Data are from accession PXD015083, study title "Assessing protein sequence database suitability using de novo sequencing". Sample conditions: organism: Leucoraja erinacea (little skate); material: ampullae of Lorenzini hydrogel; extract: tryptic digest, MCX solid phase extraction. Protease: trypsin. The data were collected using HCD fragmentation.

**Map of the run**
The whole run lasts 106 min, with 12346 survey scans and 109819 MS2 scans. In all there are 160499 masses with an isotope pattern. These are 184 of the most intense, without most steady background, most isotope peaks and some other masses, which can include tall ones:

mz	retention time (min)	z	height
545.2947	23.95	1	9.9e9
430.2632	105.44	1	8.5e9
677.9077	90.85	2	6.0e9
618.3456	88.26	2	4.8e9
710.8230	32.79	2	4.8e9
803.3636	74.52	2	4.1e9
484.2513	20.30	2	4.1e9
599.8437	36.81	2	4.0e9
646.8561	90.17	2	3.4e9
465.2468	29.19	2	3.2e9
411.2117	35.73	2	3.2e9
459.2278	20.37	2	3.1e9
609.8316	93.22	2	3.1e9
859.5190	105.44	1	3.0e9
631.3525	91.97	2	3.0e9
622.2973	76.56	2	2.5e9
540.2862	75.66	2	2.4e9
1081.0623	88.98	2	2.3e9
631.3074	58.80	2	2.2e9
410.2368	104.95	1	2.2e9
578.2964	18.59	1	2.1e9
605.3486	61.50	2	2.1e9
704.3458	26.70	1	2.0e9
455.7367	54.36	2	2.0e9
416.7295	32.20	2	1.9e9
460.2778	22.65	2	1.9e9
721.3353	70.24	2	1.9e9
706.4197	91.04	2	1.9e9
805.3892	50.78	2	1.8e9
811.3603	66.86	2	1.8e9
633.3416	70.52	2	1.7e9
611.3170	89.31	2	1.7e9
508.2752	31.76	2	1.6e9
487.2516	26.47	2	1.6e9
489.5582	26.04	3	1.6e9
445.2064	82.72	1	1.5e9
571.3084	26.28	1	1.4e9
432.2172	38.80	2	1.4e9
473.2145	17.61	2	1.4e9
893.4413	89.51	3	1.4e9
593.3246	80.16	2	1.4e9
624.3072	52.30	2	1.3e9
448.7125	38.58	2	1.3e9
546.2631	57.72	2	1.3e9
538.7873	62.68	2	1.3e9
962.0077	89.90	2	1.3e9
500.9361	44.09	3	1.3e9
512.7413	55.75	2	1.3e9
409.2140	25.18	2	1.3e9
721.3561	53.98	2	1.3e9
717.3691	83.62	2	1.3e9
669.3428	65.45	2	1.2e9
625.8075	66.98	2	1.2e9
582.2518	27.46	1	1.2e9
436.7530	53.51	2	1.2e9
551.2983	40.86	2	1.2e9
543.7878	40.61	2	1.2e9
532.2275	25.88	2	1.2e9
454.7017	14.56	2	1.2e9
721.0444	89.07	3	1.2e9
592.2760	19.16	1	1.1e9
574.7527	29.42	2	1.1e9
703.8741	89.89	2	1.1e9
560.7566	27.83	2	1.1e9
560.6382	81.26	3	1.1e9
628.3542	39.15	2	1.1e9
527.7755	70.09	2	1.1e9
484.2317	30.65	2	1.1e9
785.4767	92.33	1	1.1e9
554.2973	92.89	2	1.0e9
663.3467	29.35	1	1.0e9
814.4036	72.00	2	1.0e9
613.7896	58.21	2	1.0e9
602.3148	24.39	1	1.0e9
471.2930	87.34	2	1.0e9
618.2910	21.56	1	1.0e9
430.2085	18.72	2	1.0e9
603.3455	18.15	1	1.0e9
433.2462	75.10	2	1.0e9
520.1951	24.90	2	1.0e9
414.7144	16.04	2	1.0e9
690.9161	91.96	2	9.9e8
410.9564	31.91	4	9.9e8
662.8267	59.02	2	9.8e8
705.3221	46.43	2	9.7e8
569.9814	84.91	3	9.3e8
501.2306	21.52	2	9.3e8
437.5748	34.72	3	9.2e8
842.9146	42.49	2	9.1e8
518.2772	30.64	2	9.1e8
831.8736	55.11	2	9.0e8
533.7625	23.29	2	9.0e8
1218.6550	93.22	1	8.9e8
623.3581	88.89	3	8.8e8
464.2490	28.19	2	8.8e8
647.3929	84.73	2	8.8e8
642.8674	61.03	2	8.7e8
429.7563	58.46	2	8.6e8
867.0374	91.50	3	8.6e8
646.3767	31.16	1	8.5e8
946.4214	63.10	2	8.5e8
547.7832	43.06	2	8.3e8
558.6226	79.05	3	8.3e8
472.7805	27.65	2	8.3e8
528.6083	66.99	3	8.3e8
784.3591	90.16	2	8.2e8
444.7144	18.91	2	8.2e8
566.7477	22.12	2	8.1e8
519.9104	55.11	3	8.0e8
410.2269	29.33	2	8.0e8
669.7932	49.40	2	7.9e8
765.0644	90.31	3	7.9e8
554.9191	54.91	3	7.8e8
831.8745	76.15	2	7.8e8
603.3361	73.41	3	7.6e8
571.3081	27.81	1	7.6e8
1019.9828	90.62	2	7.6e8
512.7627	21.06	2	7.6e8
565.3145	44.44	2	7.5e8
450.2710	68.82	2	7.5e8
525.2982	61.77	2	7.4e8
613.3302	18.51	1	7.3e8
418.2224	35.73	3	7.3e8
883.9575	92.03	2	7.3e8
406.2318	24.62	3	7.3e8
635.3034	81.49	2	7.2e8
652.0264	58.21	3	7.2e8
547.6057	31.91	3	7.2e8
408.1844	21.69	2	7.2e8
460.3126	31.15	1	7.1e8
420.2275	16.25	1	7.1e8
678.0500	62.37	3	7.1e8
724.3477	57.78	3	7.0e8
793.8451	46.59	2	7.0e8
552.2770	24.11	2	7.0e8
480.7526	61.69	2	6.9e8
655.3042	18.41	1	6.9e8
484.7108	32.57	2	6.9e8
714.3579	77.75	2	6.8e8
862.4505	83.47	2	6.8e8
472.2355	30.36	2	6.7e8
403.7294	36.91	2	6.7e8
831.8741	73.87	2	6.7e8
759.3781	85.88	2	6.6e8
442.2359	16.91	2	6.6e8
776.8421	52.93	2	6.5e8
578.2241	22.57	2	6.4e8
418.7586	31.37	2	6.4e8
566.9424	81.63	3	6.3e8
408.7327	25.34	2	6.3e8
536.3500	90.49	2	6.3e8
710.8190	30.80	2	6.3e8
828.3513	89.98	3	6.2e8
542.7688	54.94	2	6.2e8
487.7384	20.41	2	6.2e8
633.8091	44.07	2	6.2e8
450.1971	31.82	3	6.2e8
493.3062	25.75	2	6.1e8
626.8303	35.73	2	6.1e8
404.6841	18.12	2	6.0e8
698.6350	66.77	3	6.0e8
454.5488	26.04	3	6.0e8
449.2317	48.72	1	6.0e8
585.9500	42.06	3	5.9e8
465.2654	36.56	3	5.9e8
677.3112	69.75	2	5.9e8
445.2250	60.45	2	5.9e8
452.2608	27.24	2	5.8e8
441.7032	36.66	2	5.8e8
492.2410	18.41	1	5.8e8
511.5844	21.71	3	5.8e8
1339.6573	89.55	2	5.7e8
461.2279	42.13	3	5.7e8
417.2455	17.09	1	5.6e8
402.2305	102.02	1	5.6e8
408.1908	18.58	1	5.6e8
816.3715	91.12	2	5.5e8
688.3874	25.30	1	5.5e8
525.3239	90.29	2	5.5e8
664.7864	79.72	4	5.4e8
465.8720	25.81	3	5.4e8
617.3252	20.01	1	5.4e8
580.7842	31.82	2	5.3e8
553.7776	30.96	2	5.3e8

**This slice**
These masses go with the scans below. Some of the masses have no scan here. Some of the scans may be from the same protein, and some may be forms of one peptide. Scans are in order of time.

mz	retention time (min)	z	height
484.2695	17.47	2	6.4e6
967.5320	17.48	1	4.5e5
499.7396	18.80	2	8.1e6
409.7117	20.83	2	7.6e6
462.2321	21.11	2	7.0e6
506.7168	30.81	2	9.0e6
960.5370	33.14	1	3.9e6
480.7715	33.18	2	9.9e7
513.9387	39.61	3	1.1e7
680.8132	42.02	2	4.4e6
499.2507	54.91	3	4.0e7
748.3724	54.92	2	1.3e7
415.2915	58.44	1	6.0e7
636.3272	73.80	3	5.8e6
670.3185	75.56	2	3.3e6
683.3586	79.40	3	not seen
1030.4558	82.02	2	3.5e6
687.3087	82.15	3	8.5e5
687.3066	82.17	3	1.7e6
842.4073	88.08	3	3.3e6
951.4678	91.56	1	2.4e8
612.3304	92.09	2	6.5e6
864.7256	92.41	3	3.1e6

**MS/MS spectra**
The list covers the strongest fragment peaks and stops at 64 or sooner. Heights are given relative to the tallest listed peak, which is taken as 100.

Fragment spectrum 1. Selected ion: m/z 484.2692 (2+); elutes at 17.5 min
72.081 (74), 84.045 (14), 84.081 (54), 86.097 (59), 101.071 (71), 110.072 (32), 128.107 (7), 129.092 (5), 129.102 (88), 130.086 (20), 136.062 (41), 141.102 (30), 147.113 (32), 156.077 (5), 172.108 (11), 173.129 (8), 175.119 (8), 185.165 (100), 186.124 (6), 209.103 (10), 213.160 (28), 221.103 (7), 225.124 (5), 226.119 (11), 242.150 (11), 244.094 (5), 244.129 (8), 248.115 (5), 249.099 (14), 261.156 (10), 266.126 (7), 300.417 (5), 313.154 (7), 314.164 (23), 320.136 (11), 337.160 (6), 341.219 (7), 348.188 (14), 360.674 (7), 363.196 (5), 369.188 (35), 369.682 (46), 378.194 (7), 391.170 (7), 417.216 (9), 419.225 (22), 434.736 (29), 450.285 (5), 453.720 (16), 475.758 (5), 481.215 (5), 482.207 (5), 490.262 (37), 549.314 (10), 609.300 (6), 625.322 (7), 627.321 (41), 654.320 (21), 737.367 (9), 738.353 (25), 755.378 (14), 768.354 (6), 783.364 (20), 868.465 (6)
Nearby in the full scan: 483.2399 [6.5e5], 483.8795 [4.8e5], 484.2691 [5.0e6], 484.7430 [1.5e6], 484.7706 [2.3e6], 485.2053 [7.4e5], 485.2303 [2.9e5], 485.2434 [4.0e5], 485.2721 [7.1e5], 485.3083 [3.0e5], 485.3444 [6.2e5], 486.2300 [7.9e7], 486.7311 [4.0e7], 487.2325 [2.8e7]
ID: VLQHAASNK
ID confidence: very strong
Peak annotations: y1 147.113, y2 261.156, y3 348.188, y4 419.225, y5 490.262, y6 627.321, y6(2+) 314.164, y7 755.378, y7(2+) 378.194, y8 868.465, y8(2+) 434.736, b2 213.160, b3 341.219, b5 549.314, y1-18 129.102, y1-17 130.086, y2-17 244.129, y7-18 737.367, y7-17 738.353, y7-18(2+) 369.188, y7-17(2+) 369.682, a2 185.165, parent-17(2+) 475.758, internal-HA 209.103, internal-LQ 242.150, internal-QH 266.126, internal-QHA 337.160, V immonium 72.081, Q-17 immonium 84.045, K-17 immonium 84.081, L/I immonium 86.097, Q immonium 101.071, H immonium 110.072

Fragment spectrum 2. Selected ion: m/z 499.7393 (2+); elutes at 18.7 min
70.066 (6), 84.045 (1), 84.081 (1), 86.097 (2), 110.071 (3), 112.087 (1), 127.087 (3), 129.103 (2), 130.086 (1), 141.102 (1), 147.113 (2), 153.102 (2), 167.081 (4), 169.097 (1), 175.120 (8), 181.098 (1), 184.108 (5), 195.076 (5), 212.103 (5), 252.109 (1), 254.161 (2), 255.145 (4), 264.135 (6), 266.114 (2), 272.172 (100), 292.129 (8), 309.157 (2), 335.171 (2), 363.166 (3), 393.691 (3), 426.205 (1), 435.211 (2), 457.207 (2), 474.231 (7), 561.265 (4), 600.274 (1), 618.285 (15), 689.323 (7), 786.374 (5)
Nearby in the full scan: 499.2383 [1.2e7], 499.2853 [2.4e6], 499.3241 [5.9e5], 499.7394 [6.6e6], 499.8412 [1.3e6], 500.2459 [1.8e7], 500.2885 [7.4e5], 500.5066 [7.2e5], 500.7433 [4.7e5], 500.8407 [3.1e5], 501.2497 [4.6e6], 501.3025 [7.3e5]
ID: GPGPAEGEQR as its M+1 isotope
ID confidence: moderate
Peak annotations: y1 175.120, y5 618.285, y6 689.323, y7 786.374, y7(2+) 393.691, b3 212.103, b4 309.157, y5-18 600.274, a2 127.087, a3 184.108, P immonium 70.066, E-18 immonium 84.045, R-17 immonium 112.087

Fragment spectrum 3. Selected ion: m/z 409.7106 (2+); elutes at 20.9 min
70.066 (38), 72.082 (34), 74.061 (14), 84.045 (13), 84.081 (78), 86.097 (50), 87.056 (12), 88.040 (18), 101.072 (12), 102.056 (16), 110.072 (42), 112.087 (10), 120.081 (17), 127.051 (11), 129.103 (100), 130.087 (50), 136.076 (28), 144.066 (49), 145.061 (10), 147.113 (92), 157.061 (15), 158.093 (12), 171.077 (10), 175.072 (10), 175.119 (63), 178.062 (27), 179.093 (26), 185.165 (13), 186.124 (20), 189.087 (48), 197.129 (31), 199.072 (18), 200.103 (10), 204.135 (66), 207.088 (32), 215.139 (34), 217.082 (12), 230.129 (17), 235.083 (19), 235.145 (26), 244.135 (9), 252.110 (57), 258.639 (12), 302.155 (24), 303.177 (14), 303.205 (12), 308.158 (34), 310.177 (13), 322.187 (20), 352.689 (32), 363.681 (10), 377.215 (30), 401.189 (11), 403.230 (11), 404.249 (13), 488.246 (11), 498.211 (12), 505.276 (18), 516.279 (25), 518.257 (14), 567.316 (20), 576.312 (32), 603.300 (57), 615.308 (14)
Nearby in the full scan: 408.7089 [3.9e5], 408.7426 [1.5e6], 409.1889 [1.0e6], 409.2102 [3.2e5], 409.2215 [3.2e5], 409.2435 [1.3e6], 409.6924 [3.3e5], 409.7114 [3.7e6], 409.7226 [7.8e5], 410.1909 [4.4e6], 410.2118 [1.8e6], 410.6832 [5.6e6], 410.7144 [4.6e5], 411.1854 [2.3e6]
ID: [Carbamidomethyl]-GHYTVGK
ID confidence: strong
Peak annotations: y1 147.113, y2 204.135, y3 303.205, y4 404.249, y5 567.316, y6(2+) 352.689, b2 252.110, y1-18 129.103, y1-17 130.087, y2-18 186.124, b4-18 498.211, a1 87.056, V immonium 72.082, T immonium 74.061, K-17 immonium 84.081, H immonium 110.072, Y immonium 136.076

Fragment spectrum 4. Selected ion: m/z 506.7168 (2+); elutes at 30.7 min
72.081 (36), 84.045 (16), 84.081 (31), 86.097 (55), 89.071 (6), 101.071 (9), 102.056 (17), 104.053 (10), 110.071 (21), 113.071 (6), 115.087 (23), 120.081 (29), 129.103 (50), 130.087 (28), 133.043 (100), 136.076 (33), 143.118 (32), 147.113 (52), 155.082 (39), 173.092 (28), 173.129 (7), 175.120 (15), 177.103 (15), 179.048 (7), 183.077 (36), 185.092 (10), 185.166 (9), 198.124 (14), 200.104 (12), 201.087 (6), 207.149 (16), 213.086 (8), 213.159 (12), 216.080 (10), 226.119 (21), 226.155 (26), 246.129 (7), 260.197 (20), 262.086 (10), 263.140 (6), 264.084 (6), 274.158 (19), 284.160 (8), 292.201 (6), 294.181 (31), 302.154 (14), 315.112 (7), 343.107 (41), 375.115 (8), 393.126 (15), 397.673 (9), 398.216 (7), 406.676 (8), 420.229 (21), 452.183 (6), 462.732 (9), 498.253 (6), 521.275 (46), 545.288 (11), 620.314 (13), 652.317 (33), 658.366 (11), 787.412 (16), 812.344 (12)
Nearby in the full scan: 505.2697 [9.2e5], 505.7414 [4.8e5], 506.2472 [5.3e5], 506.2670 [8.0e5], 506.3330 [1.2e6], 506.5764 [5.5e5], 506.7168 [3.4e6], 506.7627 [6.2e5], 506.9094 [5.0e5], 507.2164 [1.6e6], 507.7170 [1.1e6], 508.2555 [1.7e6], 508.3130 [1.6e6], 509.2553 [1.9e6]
ID: EAC[Carbamidomethyl]MTC[Carbamidomethyl]LK
ID confidence: very strong
Peak annotations: y1 147.113, y2 260.197, y3 420.229, y4 521.275, y5 652.317, y6 812.344, y6(2+) 406.676, b2 201.087, y1-18 129.103, y1-17 130.087, y6-18(2+) 397.673, b2-18 183.077, b3-18 343.107, a1 102.056, a2 173.092, internal-C[Carbamidomethyl]MT-18 375.115, internal-C[Carbamidomethyl]MT 393.126, E-18 immonium 84.045, K-17 immonium 84.081, L/I immonium 86.097, M immonium 104.053, C(cam) immonium 133.043

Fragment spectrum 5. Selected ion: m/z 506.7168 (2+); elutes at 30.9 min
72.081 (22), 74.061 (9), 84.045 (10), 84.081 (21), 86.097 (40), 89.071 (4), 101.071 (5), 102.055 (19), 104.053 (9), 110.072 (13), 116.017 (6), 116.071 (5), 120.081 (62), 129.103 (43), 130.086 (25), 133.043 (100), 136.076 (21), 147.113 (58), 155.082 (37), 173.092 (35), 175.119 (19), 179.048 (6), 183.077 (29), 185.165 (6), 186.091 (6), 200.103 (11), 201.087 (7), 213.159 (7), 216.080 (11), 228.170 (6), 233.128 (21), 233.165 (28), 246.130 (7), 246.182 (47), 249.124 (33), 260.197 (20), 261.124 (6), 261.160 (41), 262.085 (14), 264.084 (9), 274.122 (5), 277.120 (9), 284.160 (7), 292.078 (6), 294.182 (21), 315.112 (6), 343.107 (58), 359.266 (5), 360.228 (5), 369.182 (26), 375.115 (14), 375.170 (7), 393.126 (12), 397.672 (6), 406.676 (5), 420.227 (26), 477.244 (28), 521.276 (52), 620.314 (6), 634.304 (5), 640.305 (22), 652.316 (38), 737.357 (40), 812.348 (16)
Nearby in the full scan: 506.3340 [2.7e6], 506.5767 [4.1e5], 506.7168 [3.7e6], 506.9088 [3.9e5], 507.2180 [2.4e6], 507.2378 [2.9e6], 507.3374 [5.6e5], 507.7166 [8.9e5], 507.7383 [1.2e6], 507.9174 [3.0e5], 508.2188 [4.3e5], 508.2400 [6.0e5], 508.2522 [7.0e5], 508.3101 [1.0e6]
Same precursor as scan 4 and at about the same time. Recurring here: that scan's b2, y1, y2, y3, y4, y5, y6 and y6(2+).
ID: EAC[Carbamidomethyl]MTC[Carbamidomethyl]LK
ID confidence: very strong
Peak annotations: y1 147.113, y2 260.197, y3 420.227, y4 521.276, y5 652.316, y6 812.348, y6(2+) 406.676, b2 201.087, y1-18 129.103, y1-17 130.086, y5-18 634.304, y6-18(2+) 397.672, b2-18 183.077, b3-18 343.107, a1 102.055, a2 173.092, internal-C[Carbamidomethyl]MT-18 375.115, internal-TC[Carbamidomethyl]L 375.170, internal-C[Carbamidomethyl]MT 393.126, T immonium 74.061, E-18 immonium 84.045, K-17 immonium 84.081, L/I immonium 86.097, M immonium 104.053, C(cam) immonium 133.043

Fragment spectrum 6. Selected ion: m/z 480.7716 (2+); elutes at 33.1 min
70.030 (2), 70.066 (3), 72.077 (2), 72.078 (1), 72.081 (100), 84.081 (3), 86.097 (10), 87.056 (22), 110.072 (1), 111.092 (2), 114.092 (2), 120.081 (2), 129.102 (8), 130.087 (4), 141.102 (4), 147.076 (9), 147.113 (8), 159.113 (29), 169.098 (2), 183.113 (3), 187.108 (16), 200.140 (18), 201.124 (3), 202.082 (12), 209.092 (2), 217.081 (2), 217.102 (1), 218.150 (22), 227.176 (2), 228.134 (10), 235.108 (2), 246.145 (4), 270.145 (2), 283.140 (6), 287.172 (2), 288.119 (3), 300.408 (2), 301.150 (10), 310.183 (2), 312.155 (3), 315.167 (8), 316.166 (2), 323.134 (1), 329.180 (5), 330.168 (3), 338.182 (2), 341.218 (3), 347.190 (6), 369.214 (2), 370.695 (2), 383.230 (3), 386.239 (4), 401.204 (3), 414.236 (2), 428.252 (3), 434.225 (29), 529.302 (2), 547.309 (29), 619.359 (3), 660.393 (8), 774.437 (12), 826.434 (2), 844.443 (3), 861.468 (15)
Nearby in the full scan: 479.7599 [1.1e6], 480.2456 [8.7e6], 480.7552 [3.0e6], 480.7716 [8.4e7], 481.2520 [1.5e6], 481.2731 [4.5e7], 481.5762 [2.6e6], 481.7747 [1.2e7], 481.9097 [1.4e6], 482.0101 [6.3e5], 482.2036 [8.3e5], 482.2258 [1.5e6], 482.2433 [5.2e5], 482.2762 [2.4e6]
ID: VSNIISEAK
ID confidence: very strong
Peak annotations: y1 147.113, y2 218.150, y3 347.190, y4 434.225, y5 547.309, y6 660.393, y7 774.437, y8 861.468, b2 187.108, b3 301.150, b4 414.236, y1-18 129.102, y1-17 130.087, y2-18 200.140, y2-17 201.124, y3-18 329.180, y3-17 330.168, y5-18 529.302, y8-17 844.443, b2-18 169.098, b3-18 283.140, a2 159.113, a4 386.239, internal-SN 202.082, internal-SE 217.081, internal-II 227.176, internal-NI 228.134, internal-SEA 288.119, internal-SNI 315.167, internal-NII 341.218, internal-ISEA 401.204, internal-SNII 428.252, V immonium 72.081, K-17 immonium 84.081, L/I immonium 86.097, N immonium 87.056

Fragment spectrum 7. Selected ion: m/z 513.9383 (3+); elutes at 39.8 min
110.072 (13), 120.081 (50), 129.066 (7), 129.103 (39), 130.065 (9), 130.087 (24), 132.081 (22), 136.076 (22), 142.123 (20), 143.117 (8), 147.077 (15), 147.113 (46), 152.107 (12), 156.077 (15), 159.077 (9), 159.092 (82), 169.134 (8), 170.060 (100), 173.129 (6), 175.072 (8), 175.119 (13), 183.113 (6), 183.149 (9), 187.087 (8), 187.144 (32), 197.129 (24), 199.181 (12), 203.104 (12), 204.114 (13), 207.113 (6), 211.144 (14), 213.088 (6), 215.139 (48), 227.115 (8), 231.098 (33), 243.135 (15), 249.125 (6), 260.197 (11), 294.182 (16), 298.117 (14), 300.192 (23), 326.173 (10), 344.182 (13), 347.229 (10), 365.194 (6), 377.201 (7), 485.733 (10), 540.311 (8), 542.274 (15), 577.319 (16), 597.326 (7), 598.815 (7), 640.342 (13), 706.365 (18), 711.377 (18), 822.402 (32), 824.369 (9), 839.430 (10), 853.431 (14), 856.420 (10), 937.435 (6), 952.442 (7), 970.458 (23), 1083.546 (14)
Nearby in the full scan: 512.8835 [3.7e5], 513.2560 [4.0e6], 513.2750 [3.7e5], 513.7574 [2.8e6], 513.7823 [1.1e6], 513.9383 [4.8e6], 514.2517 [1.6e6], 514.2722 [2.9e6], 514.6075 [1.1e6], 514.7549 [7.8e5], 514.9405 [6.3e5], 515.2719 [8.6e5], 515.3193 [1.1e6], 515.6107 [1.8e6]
ID: not identified

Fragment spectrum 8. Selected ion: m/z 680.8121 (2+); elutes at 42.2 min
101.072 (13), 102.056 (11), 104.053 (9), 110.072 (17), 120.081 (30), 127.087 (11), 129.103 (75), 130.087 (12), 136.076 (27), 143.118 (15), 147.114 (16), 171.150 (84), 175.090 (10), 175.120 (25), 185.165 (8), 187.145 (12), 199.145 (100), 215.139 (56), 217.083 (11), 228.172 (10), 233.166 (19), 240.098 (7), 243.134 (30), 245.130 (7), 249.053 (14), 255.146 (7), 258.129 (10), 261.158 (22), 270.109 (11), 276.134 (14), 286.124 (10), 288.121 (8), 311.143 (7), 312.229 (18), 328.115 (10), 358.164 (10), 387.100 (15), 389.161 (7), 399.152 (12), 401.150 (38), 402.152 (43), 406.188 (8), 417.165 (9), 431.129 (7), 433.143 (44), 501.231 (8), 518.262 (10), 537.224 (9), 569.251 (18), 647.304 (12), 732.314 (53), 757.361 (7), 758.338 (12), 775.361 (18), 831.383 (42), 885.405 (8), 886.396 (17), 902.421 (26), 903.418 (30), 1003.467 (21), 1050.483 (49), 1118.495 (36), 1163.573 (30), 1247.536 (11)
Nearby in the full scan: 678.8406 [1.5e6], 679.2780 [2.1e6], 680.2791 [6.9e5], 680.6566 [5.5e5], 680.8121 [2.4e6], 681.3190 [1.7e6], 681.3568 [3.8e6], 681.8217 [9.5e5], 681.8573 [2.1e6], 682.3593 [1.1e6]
ID: IEDTAVYYC[Carbamidomethyl]AR
ID confidence: very strong
Peak annotations: y1 175.120, y3 406.188, y4 569.251, y5 732.314, y6 831.383, y7 902.421, y8 1003.467, y9 1118.495, y10 1247.536, b2 243.134, b3 358.164, y3-17 389.161, a2 215.139, internal-DTA-18 270.109, internal-DTA 288.121, internal-EDTA 417.165, E immonium 102.056, Y immonium 136.076, y7+i 903.418

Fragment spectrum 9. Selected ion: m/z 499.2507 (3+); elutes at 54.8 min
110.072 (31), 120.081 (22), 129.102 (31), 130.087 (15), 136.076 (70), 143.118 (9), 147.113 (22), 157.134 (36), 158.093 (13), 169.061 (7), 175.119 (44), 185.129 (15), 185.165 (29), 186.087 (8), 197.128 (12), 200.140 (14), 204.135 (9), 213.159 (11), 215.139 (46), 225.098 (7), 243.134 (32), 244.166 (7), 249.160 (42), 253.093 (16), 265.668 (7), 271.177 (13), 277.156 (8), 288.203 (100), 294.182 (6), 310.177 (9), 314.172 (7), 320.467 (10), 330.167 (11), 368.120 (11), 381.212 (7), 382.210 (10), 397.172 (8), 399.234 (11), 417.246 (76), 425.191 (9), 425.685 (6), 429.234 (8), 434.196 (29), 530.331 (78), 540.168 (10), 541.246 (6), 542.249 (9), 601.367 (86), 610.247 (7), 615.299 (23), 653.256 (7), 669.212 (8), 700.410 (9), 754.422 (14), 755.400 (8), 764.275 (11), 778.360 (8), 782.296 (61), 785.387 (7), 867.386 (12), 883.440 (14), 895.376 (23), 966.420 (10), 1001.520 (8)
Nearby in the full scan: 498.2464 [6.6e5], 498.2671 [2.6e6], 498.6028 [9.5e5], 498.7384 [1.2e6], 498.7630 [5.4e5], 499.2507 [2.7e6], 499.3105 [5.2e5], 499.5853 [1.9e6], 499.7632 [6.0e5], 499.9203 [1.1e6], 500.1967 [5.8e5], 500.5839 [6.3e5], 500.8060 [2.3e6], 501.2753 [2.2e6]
ID: LEDHDDGLALEIR
ID confidence: very strong
Peak annotations: y1 175.119, y2 288.203, y3 417.246, y4 530.331, y4(2+) 265.668, y5 601.367, y9 1001.520, b2 243.134, b5 610.247, b7 782.296, b8 895.376, b9 966.420, y1-17 158.093, y2-17 271.177, y3-18 399.234, a2 215.139, a3 330.167, a8 867.386, internal-LA-28 157.134, internal-LA 185.129, internal-DH-28 225.098, internal-DH 253.093, internal-ALE 314.172, internal-DHD 368.120, H immonium 110.072

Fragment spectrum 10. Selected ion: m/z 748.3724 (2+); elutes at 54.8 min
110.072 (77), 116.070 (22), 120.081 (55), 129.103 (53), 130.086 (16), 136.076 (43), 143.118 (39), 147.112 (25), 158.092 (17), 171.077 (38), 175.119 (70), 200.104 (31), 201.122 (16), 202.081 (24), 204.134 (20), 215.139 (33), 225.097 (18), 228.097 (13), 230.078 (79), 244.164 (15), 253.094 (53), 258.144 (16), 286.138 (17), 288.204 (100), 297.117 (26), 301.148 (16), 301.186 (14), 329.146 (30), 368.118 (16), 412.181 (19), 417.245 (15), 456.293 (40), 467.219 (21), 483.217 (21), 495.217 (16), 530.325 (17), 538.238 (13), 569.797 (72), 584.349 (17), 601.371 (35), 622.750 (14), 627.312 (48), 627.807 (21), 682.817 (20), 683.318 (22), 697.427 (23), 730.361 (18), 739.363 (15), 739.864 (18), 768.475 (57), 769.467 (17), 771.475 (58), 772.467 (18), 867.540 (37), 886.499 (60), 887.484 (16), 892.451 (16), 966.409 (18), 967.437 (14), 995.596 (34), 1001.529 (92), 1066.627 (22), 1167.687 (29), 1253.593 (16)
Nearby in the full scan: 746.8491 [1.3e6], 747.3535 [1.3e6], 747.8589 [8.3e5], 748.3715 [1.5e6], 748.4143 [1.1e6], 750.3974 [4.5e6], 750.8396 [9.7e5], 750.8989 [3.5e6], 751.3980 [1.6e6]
The same neutral mass as scan 9, at another charge and at about the same time. The peaks in common include that scan's b9, y1, y2, y3, y4, y5 and y9.
ID: LEDHDDGLALEIR
ID confidence: very strong
Peak annotations: y1 175.119, y2 288.204, y3 417.245, y4 530.325, y5 601.371, y7 771.475, y8 886.499, y9 1001.529, y10(2+) 569.797, y11 1253.593, y11(2+) 627.312, b4 495.217, b9 966.409, y1-17 158.092, y5-17 584.349, y6-17 697.427, y12-18(2+) 682.817, y12-17(2+) 683.318, a2 215.139, parent-18(2+) 739.363, parent-17(2+) 739.864, internal-DH-28 225.097, internal-DH 253.094, internal-DGL 286.138, internal-DHD 368.118, H immonium 110.072

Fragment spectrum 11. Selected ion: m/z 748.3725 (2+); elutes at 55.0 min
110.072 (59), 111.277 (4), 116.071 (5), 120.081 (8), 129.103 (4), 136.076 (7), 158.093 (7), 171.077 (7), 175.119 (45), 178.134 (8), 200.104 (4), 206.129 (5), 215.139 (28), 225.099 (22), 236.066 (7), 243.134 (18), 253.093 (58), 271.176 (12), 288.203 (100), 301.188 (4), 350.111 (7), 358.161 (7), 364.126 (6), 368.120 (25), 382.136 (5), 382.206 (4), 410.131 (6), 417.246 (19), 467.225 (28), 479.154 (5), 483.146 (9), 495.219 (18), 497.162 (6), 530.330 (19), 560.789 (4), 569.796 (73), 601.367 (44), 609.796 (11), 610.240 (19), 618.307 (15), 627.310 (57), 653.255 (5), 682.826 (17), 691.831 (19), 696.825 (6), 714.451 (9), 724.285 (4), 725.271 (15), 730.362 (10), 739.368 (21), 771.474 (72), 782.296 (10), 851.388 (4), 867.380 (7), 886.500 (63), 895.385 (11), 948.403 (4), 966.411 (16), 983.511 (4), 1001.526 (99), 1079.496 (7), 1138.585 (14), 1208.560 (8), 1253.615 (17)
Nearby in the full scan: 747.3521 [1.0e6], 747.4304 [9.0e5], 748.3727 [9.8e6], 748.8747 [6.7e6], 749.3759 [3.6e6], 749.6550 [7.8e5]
The same neutral mass as scan 9, in a different charge state and at about the same time. Shared peaks include that scan's b8, b9, y1, y2, y3, y4, y5 and y9.
ID: LEDHDDGLALEIR
ID confidence: very strong
Peak annotations: y1 175.119, y2 288.203, y3 417.246, y4 530.330, y5 601.367, y6 714.451, y7 771.474, y8 886.500, y9 1001.526, y10 1138.585, y10(2+) 569.796, y11 1253.615, y11(2+) 627.310, y12(2+) 691.831, b2 243.134, b3 358.161, b4 495.219, b6 725.271, b7 782.296, b8 895.385, b9 966.411, b10 1079.496, y1-17 158.093, y2-17 271.176, y9-18 983.511, y10-18(2+) 560.789, y11-18(2+) 618.307, y12-18(2+) 682.826, b9-18 948.403, a2 215.139, a4 467.225, a8 867.380, parent-18(2+) 739.368, internal-DH-28 225.099, internal-DH 253.093, internal-EDH-18 364.126, internal-DHD 368.120, internal-EDH 382.136, internal-DHDD 483.146, internal-EDHD 497.162, H immonium 110.072

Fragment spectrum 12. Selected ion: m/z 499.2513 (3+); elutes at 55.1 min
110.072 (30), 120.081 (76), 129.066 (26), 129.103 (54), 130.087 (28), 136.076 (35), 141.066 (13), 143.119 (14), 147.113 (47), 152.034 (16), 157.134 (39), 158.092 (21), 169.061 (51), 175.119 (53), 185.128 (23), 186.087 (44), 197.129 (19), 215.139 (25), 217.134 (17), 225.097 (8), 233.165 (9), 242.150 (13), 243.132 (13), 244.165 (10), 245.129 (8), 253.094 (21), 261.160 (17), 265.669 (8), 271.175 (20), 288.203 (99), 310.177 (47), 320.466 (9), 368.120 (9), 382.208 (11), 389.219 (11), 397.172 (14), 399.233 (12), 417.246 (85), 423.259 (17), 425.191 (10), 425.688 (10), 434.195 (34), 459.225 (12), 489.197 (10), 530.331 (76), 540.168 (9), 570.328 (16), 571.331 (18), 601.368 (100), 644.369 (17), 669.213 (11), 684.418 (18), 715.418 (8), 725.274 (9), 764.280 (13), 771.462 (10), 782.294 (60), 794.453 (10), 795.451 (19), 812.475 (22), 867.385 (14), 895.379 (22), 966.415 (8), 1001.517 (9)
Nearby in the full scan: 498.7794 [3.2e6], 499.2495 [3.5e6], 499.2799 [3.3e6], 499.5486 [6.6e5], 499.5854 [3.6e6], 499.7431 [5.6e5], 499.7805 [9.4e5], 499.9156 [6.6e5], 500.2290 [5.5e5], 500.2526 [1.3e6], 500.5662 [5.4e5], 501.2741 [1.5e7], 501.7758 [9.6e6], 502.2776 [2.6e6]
The same neutral mass as scan 11, in a different charge state and at about the same time. Shared peaks include that scan's b8, b9, y1, y2, y3, y4, y5 and y9.
ID: LEDHDDGLALEIR
ID confidence: very strong
Peak annotations: y1 175.119, y2 288.203, y3 417.246, y4 530.331, y4(2+) 265.669, y5 601.368, y9 1001.517, b2 243.132, b6 725.274, b7 782.294, b8 895.379, b9 966.415, y1-17 158.092, y2-17 271.175, y3-18 399.233, b7-18 764.280, a2 215.139, a8 867.385, internal-LA-28 157.134, internal-LA 185.128, internal-DH-28 225.097, internal-GLA 242.150, internal-DH 253.094, internal-DHD 368.120, H immonium 110.072

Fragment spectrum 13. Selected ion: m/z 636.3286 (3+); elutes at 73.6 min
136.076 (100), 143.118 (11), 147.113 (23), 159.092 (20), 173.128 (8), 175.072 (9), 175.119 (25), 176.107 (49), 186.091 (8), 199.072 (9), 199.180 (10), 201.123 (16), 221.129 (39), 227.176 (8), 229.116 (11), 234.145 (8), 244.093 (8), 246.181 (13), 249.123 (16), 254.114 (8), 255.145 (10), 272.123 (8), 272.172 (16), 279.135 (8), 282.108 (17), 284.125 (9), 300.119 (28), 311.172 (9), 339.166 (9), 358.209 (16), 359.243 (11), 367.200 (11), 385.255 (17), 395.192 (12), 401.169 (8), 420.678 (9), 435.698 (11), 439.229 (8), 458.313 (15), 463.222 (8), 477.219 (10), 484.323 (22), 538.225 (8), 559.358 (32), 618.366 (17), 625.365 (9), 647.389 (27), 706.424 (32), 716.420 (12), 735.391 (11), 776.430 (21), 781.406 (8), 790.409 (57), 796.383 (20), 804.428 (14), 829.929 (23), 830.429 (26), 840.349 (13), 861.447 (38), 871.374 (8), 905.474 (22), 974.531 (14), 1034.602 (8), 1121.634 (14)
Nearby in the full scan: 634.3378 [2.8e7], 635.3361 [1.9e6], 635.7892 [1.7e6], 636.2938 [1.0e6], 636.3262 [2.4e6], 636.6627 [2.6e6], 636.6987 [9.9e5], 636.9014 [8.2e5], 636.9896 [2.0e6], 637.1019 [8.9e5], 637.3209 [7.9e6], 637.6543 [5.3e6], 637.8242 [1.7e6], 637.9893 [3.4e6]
ID: FTPSTDHSTNIFTVIAR
ID confidence: very strong
Peak annotations: y1 175.119, y3 359.243, y4 458.313, y5 559.358, y6 706.424, y9 1034.602, y10 1121.634, y14(2+) 781.406, y15(2+) 829.929, b2 249.123, a2 221.129, internal-PSTD 401.169, internal-PSTDH 538.225, y15(2+)+i 830.429

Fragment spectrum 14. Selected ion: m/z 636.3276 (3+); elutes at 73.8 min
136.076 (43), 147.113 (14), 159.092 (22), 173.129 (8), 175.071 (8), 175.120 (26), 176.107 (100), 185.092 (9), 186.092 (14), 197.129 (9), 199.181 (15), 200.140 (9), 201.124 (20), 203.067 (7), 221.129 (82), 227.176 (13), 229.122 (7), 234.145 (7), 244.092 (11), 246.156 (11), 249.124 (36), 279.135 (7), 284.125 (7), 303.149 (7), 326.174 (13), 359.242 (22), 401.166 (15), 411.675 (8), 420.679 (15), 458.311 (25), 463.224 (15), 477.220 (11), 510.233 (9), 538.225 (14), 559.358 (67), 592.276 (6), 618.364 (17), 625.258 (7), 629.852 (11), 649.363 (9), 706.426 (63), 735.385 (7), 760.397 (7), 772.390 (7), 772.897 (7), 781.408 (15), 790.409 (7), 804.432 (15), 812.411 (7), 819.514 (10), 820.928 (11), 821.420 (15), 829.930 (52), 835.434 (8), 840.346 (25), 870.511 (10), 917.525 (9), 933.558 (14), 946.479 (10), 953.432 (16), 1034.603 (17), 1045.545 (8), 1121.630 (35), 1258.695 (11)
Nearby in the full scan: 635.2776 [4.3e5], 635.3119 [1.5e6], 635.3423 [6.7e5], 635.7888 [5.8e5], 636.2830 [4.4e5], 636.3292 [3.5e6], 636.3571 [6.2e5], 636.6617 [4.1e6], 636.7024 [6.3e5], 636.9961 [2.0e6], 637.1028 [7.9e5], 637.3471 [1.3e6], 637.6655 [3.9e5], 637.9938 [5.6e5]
Same precursor as scan 13 and at about the same time. Recurring here: scan 13's y3, y4, y5, y6, y9, y10, y14(2+) and y15(2+).
ID: FTPSTDHSTNIFTVIAR
ID confidence: very strong
Peak annotations: y1 175.120, y2 246.156, y3 359.242, y4 458.311, y5 559.358, y6 706.426, y7 819.514, y8 933.558, y9 1034.603, y10 1121.630, y11 1258.695, y11(2+) 629.852, y14(2+) 781.408, y15(2+) 829.930, b2 249.124, y14-17(2+) 772.897, y15-18(2+) 820.928, y15-17(2+) 821.420, b11-18(2+) 592.276, a2 221.129, internal-TV-28 173.129, internal-PS 185.092, internal-TV 201.124, internal-PSTD 401.166, internal-PSTDH 538.225, internal-PSTDHS 625.258

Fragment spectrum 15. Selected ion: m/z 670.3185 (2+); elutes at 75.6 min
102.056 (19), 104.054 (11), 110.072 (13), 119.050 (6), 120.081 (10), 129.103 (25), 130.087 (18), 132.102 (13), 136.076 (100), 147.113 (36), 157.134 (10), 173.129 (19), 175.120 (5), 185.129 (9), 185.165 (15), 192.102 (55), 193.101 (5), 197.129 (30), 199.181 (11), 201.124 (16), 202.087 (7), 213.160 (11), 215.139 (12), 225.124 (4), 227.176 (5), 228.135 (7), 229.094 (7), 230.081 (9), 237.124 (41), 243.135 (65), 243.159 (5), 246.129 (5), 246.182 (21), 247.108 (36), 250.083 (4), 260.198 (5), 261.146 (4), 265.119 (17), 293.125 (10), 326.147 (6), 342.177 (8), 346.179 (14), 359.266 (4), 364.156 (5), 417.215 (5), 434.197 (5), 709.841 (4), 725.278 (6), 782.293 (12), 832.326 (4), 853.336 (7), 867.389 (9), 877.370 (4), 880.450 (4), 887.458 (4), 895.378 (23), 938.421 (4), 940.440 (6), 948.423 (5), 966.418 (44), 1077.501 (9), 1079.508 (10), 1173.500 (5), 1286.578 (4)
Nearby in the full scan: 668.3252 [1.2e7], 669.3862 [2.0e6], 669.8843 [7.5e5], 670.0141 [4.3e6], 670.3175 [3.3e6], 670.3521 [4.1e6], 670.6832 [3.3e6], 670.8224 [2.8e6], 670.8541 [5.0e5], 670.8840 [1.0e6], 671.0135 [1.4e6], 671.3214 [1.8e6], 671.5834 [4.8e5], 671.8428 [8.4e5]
Relative to scan 9, the neutral mass is about 156.11 Da lighter. The peaks in common include scan 9's b2, b7, b8 and b9.
ID: LEDHDDGLALEI
ID confidence: strong
Peak annotations: y1 132.102, y2 261.146, b2 243.135, b6 725.278, b7 782.293, b8 895.378, b9 966.418, b10 1079.508, b2-18 225.124, b8-18 877.370, b9-18 948.423, a2 215.139, a8 867.389, a9 938.421, E immonium 102.056, H immonium 110.072

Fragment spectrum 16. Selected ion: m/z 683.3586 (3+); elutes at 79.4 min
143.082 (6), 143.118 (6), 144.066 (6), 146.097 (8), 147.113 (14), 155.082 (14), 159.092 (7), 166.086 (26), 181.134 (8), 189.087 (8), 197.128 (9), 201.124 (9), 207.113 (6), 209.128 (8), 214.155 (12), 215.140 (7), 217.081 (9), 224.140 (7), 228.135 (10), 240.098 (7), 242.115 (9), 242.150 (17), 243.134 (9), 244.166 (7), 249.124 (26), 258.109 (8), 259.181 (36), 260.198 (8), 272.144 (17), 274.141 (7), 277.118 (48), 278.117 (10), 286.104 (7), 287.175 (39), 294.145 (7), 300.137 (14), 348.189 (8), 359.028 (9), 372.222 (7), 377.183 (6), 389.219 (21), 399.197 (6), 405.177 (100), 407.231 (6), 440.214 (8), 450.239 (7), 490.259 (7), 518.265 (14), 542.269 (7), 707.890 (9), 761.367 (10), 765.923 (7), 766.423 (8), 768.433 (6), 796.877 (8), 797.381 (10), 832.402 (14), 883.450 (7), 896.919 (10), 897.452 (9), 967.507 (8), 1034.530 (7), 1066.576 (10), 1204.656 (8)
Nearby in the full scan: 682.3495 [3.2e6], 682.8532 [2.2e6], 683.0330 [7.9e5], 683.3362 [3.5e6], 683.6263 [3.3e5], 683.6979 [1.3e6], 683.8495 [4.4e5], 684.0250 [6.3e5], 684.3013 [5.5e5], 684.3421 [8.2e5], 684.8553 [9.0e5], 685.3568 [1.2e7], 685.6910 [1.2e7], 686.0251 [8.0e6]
ID: not identified

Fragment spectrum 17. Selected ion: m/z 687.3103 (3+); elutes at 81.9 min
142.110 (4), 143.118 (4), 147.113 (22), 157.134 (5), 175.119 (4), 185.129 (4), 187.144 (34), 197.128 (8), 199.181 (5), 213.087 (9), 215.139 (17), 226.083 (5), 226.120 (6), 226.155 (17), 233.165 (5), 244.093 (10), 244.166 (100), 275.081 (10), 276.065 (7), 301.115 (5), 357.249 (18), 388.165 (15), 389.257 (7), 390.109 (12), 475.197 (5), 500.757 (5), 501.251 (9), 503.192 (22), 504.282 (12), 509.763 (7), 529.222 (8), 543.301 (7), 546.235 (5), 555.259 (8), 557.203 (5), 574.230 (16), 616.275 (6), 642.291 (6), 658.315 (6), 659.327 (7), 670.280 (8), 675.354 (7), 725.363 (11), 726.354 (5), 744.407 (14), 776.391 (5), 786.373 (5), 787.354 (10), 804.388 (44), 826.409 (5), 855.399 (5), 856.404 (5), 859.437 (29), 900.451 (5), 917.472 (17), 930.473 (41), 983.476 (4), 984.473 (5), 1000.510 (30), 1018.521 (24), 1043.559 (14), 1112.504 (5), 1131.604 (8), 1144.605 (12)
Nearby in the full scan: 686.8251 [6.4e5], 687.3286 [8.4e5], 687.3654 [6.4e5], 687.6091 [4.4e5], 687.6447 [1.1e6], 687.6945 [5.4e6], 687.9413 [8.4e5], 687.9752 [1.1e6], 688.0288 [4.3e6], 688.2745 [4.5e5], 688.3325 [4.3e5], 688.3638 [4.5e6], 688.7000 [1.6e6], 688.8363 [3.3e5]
ID: ENYPQNEPDFTGLFC[Carbamidomethyl]TK
ID confidence: moderate
Peak annotations: y1 147.113, y4 555.259, y6 725.363, y7 826.409, b2 244.093, b2-18 226.083

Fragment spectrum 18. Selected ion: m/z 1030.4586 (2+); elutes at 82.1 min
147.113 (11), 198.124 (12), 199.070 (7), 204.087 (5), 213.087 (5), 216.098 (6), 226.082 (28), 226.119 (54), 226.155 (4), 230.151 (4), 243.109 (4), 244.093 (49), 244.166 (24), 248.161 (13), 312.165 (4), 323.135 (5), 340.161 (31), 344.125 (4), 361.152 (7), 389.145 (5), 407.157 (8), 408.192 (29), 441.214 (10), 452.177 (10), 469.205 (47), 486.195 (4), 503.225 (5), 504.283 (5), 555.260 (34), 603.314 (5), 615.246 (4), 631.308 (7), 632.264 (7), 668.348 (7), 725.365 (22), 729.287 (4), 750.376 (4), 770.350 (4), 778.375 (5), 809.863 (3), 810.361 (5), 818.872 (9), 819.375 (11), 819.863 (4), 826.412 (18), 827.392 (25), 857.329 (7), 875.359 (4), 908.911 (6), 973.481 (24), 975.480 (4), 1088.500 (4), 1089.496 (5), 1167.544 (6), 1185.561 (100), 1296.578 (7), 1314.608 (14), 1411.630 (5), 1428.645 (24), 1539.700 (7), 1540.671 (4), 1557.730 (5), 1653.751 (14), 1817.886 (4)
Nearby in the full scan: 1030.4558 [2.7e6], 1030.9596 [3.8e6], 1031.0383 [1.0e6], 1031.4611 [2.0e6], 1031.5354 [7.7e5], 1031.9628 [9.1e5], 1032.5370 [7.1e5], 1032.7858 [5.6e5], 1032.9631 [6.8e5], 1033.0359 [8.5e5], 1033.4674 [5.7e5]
ID: ENYPQNEPDFTGLFC[Carbamidomethyl]TK
ID confidence: very strong
Peak annotations: y1 147.113, y2 248.161, y3 408.192, y4 555.260, y5 668.348, y6 725.365, y7 826.412, y8 973.481, y9 1088.500, y10 1185.561, y11 1314.608, y12 1428.645, y14 1653.751, y14(2+) 827.392, y15(2+) 908.911, b2 244.093, b3 407.157, b5 632.264, b7 875.359, y2-18 230.151, y10-18 1167.544, y12-17 1411.630, y13-17(2+) 770.350, y14-17(2+) 818.872, b2-18 226.082, b3-18 389.145, b4-18 486.195, b5-17 615.246, b6-17 729.287, a2 216.098, internal-PQ-28 198.124, internal-PD 213.087, internal-PQ 226.119, internal-QN 243.109, internal-PQN 340.161, internal-PQNE 469.205, internal-NYPQ 503.225, internal-PDFTGL 631.308, y14-17(2+)+i 819.375, y9+i 1089.496

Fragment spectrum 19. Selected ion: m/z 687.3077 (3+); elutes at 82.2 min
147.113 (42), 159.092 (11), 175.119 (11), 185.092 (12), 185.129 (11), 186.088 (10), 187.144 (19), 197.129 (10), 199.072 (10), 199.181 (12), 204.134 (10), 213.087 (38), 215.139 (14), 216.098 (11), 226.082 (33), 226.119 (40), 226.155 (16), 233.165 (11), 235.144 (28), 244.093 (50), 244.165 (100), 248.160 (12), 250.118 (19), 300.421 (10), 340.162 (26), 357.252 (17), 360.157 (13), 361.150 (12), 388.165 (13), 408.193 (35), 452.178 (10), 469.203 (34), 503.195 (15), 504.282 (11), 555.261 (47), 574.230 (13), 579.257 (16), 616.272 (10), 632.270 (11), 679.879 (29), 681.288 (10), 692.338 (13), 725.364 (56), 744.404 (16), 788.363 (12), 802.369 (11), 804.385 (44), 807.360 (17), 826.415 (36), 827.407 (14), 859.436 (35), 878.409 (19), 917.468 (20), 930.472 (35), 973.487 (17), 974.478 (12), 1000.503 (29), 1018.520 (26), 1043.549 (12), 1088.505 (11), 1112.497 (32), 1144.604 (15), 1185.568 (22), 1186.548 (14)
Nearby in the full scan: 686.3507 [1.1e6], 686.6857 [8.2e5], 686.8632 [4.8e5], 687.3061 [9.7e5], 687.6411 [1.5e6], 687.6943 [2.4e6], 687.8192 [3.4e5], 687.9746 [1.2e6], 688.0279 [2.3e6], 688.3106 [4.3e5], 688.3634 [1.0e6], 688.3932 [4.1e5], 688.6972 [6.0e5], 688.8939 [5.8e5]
Same neutral mass as scan 18, at another charge and at about the same time. Recurring here: scan 18's y2, y3, y4, y6, y7, y8, y9 and y10.
ID: ENYPQNEPDFTGLFC[Carbamidomethyl]TK
ID confidence: very strong
Peak annotations: y1 147.113, y2 248.160, y3 408.193, y4 555.261, y6 725.364, y7 826.415, y8 973.487, y9 1088.505, y10 1185.568, b2 244.093, b5 632.270, b2-18 226.082, a2 216.098, internal-PQN 340.162, internal-PDF 360.157, internal-PQNE 469.203, internal-PQNEPD 681.288
Further peaks fit a co-eluting peptide: KFLDGNELTLADC[Carbamidomethyl]NLLPK [z=3] - y2 244.165, y3 357.252, b4 504.282, y6 744.404, b7 804.385, y7 859.436, y8 930.472, b9 1018.520, y10 1144.604

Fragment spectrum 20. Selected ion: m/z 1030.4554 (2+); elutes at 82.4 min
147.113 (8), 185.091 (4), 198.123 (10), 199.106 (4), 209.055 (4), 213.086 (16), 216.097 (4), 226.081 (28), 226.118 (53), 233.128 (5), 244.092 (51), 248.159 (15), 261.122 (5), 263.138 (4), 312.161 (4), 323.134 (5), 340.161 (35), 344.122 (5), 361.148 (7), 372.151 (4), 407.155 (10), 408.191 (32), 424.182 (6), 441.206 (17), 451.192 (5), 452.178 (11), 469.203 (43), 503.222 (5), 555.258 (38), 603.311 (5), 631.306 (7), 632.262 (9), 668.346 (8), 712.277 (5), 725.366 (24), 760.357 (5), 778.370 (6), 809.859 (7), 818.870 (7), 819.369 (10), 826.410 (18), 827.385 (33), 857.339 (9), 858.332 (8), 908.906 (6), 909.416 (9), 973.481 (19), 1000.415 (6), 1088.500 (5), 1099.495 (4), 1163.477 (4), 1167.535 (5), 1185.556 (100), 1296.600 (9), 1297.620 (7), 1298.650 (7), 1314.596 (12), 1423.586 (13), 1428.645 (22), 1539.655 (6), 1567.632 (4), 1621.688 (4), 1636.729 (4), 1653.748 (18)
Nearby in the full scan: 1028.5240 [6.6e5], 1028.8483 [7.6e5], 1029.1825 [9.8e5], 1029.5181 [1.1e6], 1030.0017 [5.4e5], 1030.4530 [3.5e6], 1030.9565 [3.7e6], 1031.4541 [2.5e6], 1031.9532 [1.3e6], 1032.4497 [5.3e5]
Same neutral mass as scan 19, at another charge and at about the same time. Recurring here: that scan's y2, y3, y4, y6, y7, y8, y9 and y10.
ID: ENYPQNEPDFTGLFC[Carbamidomethyl]TK
ID confidence: very strong
Peak annotations: y1 147.113, y2 248.159, y3 408.191, y4 555.258, y5 668.346, y6 725.366, y7 826.410, y8 973.481, y9 1088.500, y10 1185.556, y11 1314.596, y12 1428.645, y14 1653.748, y14(2+) 827.385, y15(2+) 908.906, b2 244.092, b3 407.155, b5 632.262, y10-18 1167.535, y11-18 1296.600, y13-17 1539.655, y14-17 1636.729, y14-17(2+) 818.870, b2-18 226.081, b7-18 857.339, b7-17 858.332, a2 216.097, internal-PD-28 185.091, internal-PQ-28 198.123, internal-PD 213.086, internal-PQ 226.118, internal-YP-28 233.128, internal-YP 261.122, internal-PQN 340.161, internal-QNE 372.151, internal-PQNE 469.203, internal-NYPQ 503.222, internal-PDFTGL 631.306, y14-17(2+)+i 819.369, y15(2+)+i 909.416

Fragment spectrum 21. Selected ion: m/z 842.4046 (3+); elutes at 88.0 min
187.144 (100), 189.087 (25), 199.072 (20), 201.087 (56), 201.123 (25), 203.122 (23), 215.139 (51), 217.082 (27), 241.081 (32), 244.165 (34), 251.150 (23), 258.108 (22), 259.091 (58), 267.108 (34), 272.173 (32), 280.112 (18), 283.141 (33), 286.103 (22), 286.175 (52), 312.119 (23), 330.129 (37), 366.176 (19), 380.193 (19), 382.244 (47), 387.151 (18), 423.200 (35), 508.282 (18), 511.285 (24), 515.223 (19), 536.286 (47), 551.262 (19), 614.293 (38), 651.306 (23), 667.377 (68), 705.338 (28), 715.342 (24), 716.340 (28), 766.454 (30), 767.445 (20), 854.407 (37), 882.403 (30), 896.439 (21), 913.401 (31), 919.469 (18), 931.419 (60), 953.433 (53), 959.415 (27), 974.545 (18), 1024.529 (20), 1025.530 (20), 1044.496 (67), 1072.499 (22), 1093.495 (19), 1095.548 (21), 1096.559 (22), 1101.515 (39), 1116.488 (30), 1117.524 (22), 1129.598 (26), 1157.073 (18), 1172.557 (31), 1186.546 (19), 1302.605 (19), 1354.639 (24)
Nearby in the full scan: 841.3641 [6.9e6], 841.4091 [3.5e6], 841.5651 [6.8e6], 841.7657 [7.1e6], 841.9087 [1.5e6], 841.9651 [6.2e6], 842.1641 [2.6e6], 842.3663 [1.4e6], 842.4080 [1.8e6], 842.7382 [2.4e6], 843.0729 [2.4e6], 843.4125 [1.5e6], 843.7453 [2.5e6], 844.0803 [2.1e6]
ID: TFEHVTSEIGAEEAEEVGVEHLL
ID confidence: very strong
Peak annotations: y3 382.244, y4 511.285, y6 667.377, y7 766.454, y9 1024.529, y10 1095.548, b4 515.223, b5 614.293, b6 715.342, b8 931.419, b9 1044.496, b10 1101.515, b10(2+) 551.262, b11 1172.557, b12(2+) 651.306, b20(2+) 1072.499, b8-18 913.401, internal-GAE 258.108, internal-AEE-18 312.119, internal-AEE 330.129, internal-EHV 366.176, internal-EHL 380.193, internal-GAEE 387.151, internal-GVEH 423.200, y9+i 1025.530, y10+i 1096.559

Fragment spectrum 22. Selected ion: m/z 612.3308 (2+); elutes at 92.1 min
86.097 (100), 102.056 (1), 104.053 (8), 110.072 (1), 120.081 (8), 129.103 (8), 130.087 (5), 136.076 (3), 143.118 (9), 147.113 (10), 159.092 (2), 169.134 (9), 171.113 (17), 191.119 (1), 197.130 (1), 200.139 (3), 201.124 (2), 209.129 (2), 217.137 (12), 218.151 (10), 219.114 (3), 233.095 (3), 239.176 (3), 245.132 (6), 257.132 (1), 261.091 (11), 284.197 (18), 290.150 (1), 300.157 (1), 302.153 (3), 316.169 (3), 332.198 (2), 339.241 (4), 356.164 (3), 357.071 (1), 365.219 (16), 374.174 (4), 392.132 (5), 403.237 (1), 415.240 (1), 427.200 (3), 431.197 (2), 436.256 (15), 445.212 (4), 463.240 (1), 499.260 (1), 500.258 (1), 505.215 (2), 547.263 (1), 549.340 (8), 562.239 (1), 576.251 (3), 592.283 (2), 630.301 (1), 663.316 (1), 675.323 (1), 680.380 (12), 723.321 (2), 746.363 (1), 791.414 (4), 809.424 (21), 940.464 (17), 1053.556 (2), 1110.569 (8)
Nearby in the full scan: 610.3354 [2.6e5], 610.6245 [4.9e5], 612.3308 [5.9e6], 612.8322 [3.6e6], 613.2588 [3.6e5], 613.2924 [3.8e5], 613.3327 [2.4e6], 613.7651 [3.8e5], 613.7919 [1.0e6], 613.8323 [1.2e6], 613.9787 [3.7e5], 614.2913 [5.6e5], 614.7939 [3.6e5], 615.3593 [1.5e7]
ID: LGLMEMIAFAK
ID confidence: very strong
Peak annotations: y1 147.113, y2 218.151, y3 365.219, y4 436.256, y5 549.340, y6 680.380, y7 809.424, y8 940.464, y9 1053.556, y10 1110.569, b2 171.113, b3 284.197, b4 415.240, b6 675.323, y1-18 129.103, y1-17 130.087, y2-18 200.139, y2-17 201.124, y7-18 791.414, a2 143.118, internal-AF-28 191.119, internal-LM-28 217.137, internal-AF 219.114, internal-ME-28 233.095, internal-LM 245.132, internal-ME 261.091, internal-AFA 290.150, internal-GLM 302.153, internal-MIA 316.169, internal-IAF 332.198, internal-LME-18 356.164, internal-LME 374.174, internal-MEM 392.132, internal-IAFA 403.237, internal-GLME 431.197, internal-EMIA 445.212, internal-MIAF 463.240, internal-LMEM 505.215, L/I immonium 86.097, E immonium 102.056, M immonium 104.053, F immonium 120.081

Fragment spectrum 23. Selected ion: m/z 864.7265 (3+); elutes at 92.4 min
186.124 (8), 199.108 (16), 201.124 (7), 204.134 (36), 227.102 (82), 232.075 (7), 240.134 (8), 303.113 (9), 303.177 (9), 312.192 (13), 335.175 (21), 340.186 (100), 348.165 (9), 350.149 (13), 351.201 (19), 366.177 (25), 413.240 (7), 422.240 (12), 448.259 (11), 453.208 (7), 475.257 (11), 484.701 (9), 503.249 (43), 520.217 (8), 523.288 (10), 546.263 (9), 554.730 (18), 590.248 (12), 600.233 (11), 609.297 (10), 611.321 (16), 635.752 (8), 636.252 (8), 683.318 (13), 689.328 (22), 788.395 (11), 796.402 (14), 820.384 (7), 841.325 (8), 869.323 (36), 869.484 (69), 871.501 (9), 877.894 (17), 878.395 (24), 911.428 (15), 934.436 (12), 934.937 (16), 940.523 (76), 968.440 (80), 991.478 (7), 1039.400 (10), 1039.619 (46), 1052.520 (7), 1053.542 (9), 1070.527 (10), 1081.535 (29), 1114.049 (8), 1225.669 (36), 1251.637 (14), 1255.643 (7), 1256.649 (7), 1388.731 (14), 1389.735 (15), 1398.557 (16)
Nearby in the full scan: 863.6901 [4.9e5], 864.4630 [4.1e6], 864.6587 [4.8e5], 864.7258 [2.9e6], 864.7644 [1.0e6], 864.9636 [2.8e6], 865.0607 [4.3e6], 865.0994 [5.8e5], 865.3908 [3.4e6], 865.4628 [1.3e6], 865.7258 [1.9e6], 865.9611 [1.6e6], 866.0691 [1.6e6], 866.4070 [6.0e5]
ID: DEDHTDGVVAC[Carbamidomethyl]AAGLIGDLC[Carbamidomethyl]TAFGK
ID confidence: very strong
Peak annotations: y2 204.134, y3 351.201, y4 422.240, y5 523.288, y6 683.318, y7 796.402, y8 911.428, y9 968.440, y10 1081.535, y12 1251.637, b8 869.323, b9(2+) 484.701, b10(2+) 520.217, b11(2+) 600.233, b12(2+) 635.752, b14 1398.557, y2-18 186.124, a8 841.325, internal-AC[Carbamidomethyl]A 303.113, b12(2+)+i 636.252

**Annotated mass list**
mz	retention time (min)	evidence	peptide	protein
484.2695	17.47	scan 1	VLQHAASNK	IQGAP2
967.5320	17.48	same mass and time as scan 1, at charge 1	VLQHAASNK	IQGAP2
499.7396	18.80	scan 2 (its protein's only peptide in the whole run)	GPGPAEGEQR as its M+1 isotope (uncertain)	ATP23, if the peptide is right (rests on one peptide)
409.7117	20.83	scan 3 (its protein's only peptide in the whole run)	[Carbamidomethyl]-GHYTVGK	TUBA8 (or a close relative) (rests on one peptide)
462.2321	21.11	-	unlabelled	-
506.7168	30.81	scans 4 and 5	EAC[Carbamidomethyl]MTC[Carbamidomethyl]LK	s-oat
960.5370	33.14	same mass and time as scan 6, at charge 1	VSNIISEAK	s-oat
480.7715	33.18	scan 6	VSNIISEAK	s-oat
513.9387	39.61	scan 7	unlabelled	-
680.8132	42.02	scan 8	IEDTAVYYC[Carbamidomethyl]AR	Ig-like domain-containing protein (Q6LBS8)
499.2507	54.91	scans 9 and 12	LEDHDDGLALEIR	s-oat
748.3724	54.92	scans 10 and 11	LEDHDDGLALEIR	s-oat
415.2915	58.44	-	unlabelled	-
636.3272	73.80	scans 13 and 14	FTPSTDHSTNIFTVIAR	Ig-like domain-containing protein (Q6LBS8)
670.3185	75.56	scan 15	LEDHDDGLALEI	s-oat
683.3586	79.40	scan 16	unlabelled	-
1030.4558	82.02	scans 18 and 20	ENYPQNEPDFTGLFC[Carbamidomethyl]TK	s-oat
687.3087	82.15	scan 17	ENYPQNEPDFTGLFC[Carbamidomethyl]TK (uncertain)	s-oat, if the peptide is right
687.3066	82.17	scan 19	ENYPQNEPDFTGLFC[Carbamidomethyl]TK	s-oat
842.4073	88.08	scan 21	TFEHVTSEIGAEEAEEVGVEHLL	PSMD7
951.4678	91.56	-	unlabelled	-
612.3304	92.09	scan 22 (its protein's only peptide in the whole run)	LGLMEMIAFAK	GPD1 (rests on one peptide)
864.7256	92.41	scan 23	DEDHTDGVVAC[Carbamidomethyl]AAGLIGDLC[Carbamidomethyl]TAFGK	KPNB1

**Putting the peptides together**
- Scans 4, 5, 6, 9, 10, 11, 12, 15, 18, 19 and 20: 5 peptides of Haptoglobin-like protein (s-oat, Q98983, Leucoraja erinaceus). These scans cover residues 108-116, 179-203 and 211-223 of its 432 residues. Scan 17 may belong here too.
- Scans 8, 13 and 14: 2 peptides of Ig-like domain-containing protein (Q6LBS8, Leucoraja erinaceus). These scans cover residues 67-83 and 87-97 of its 97 residues.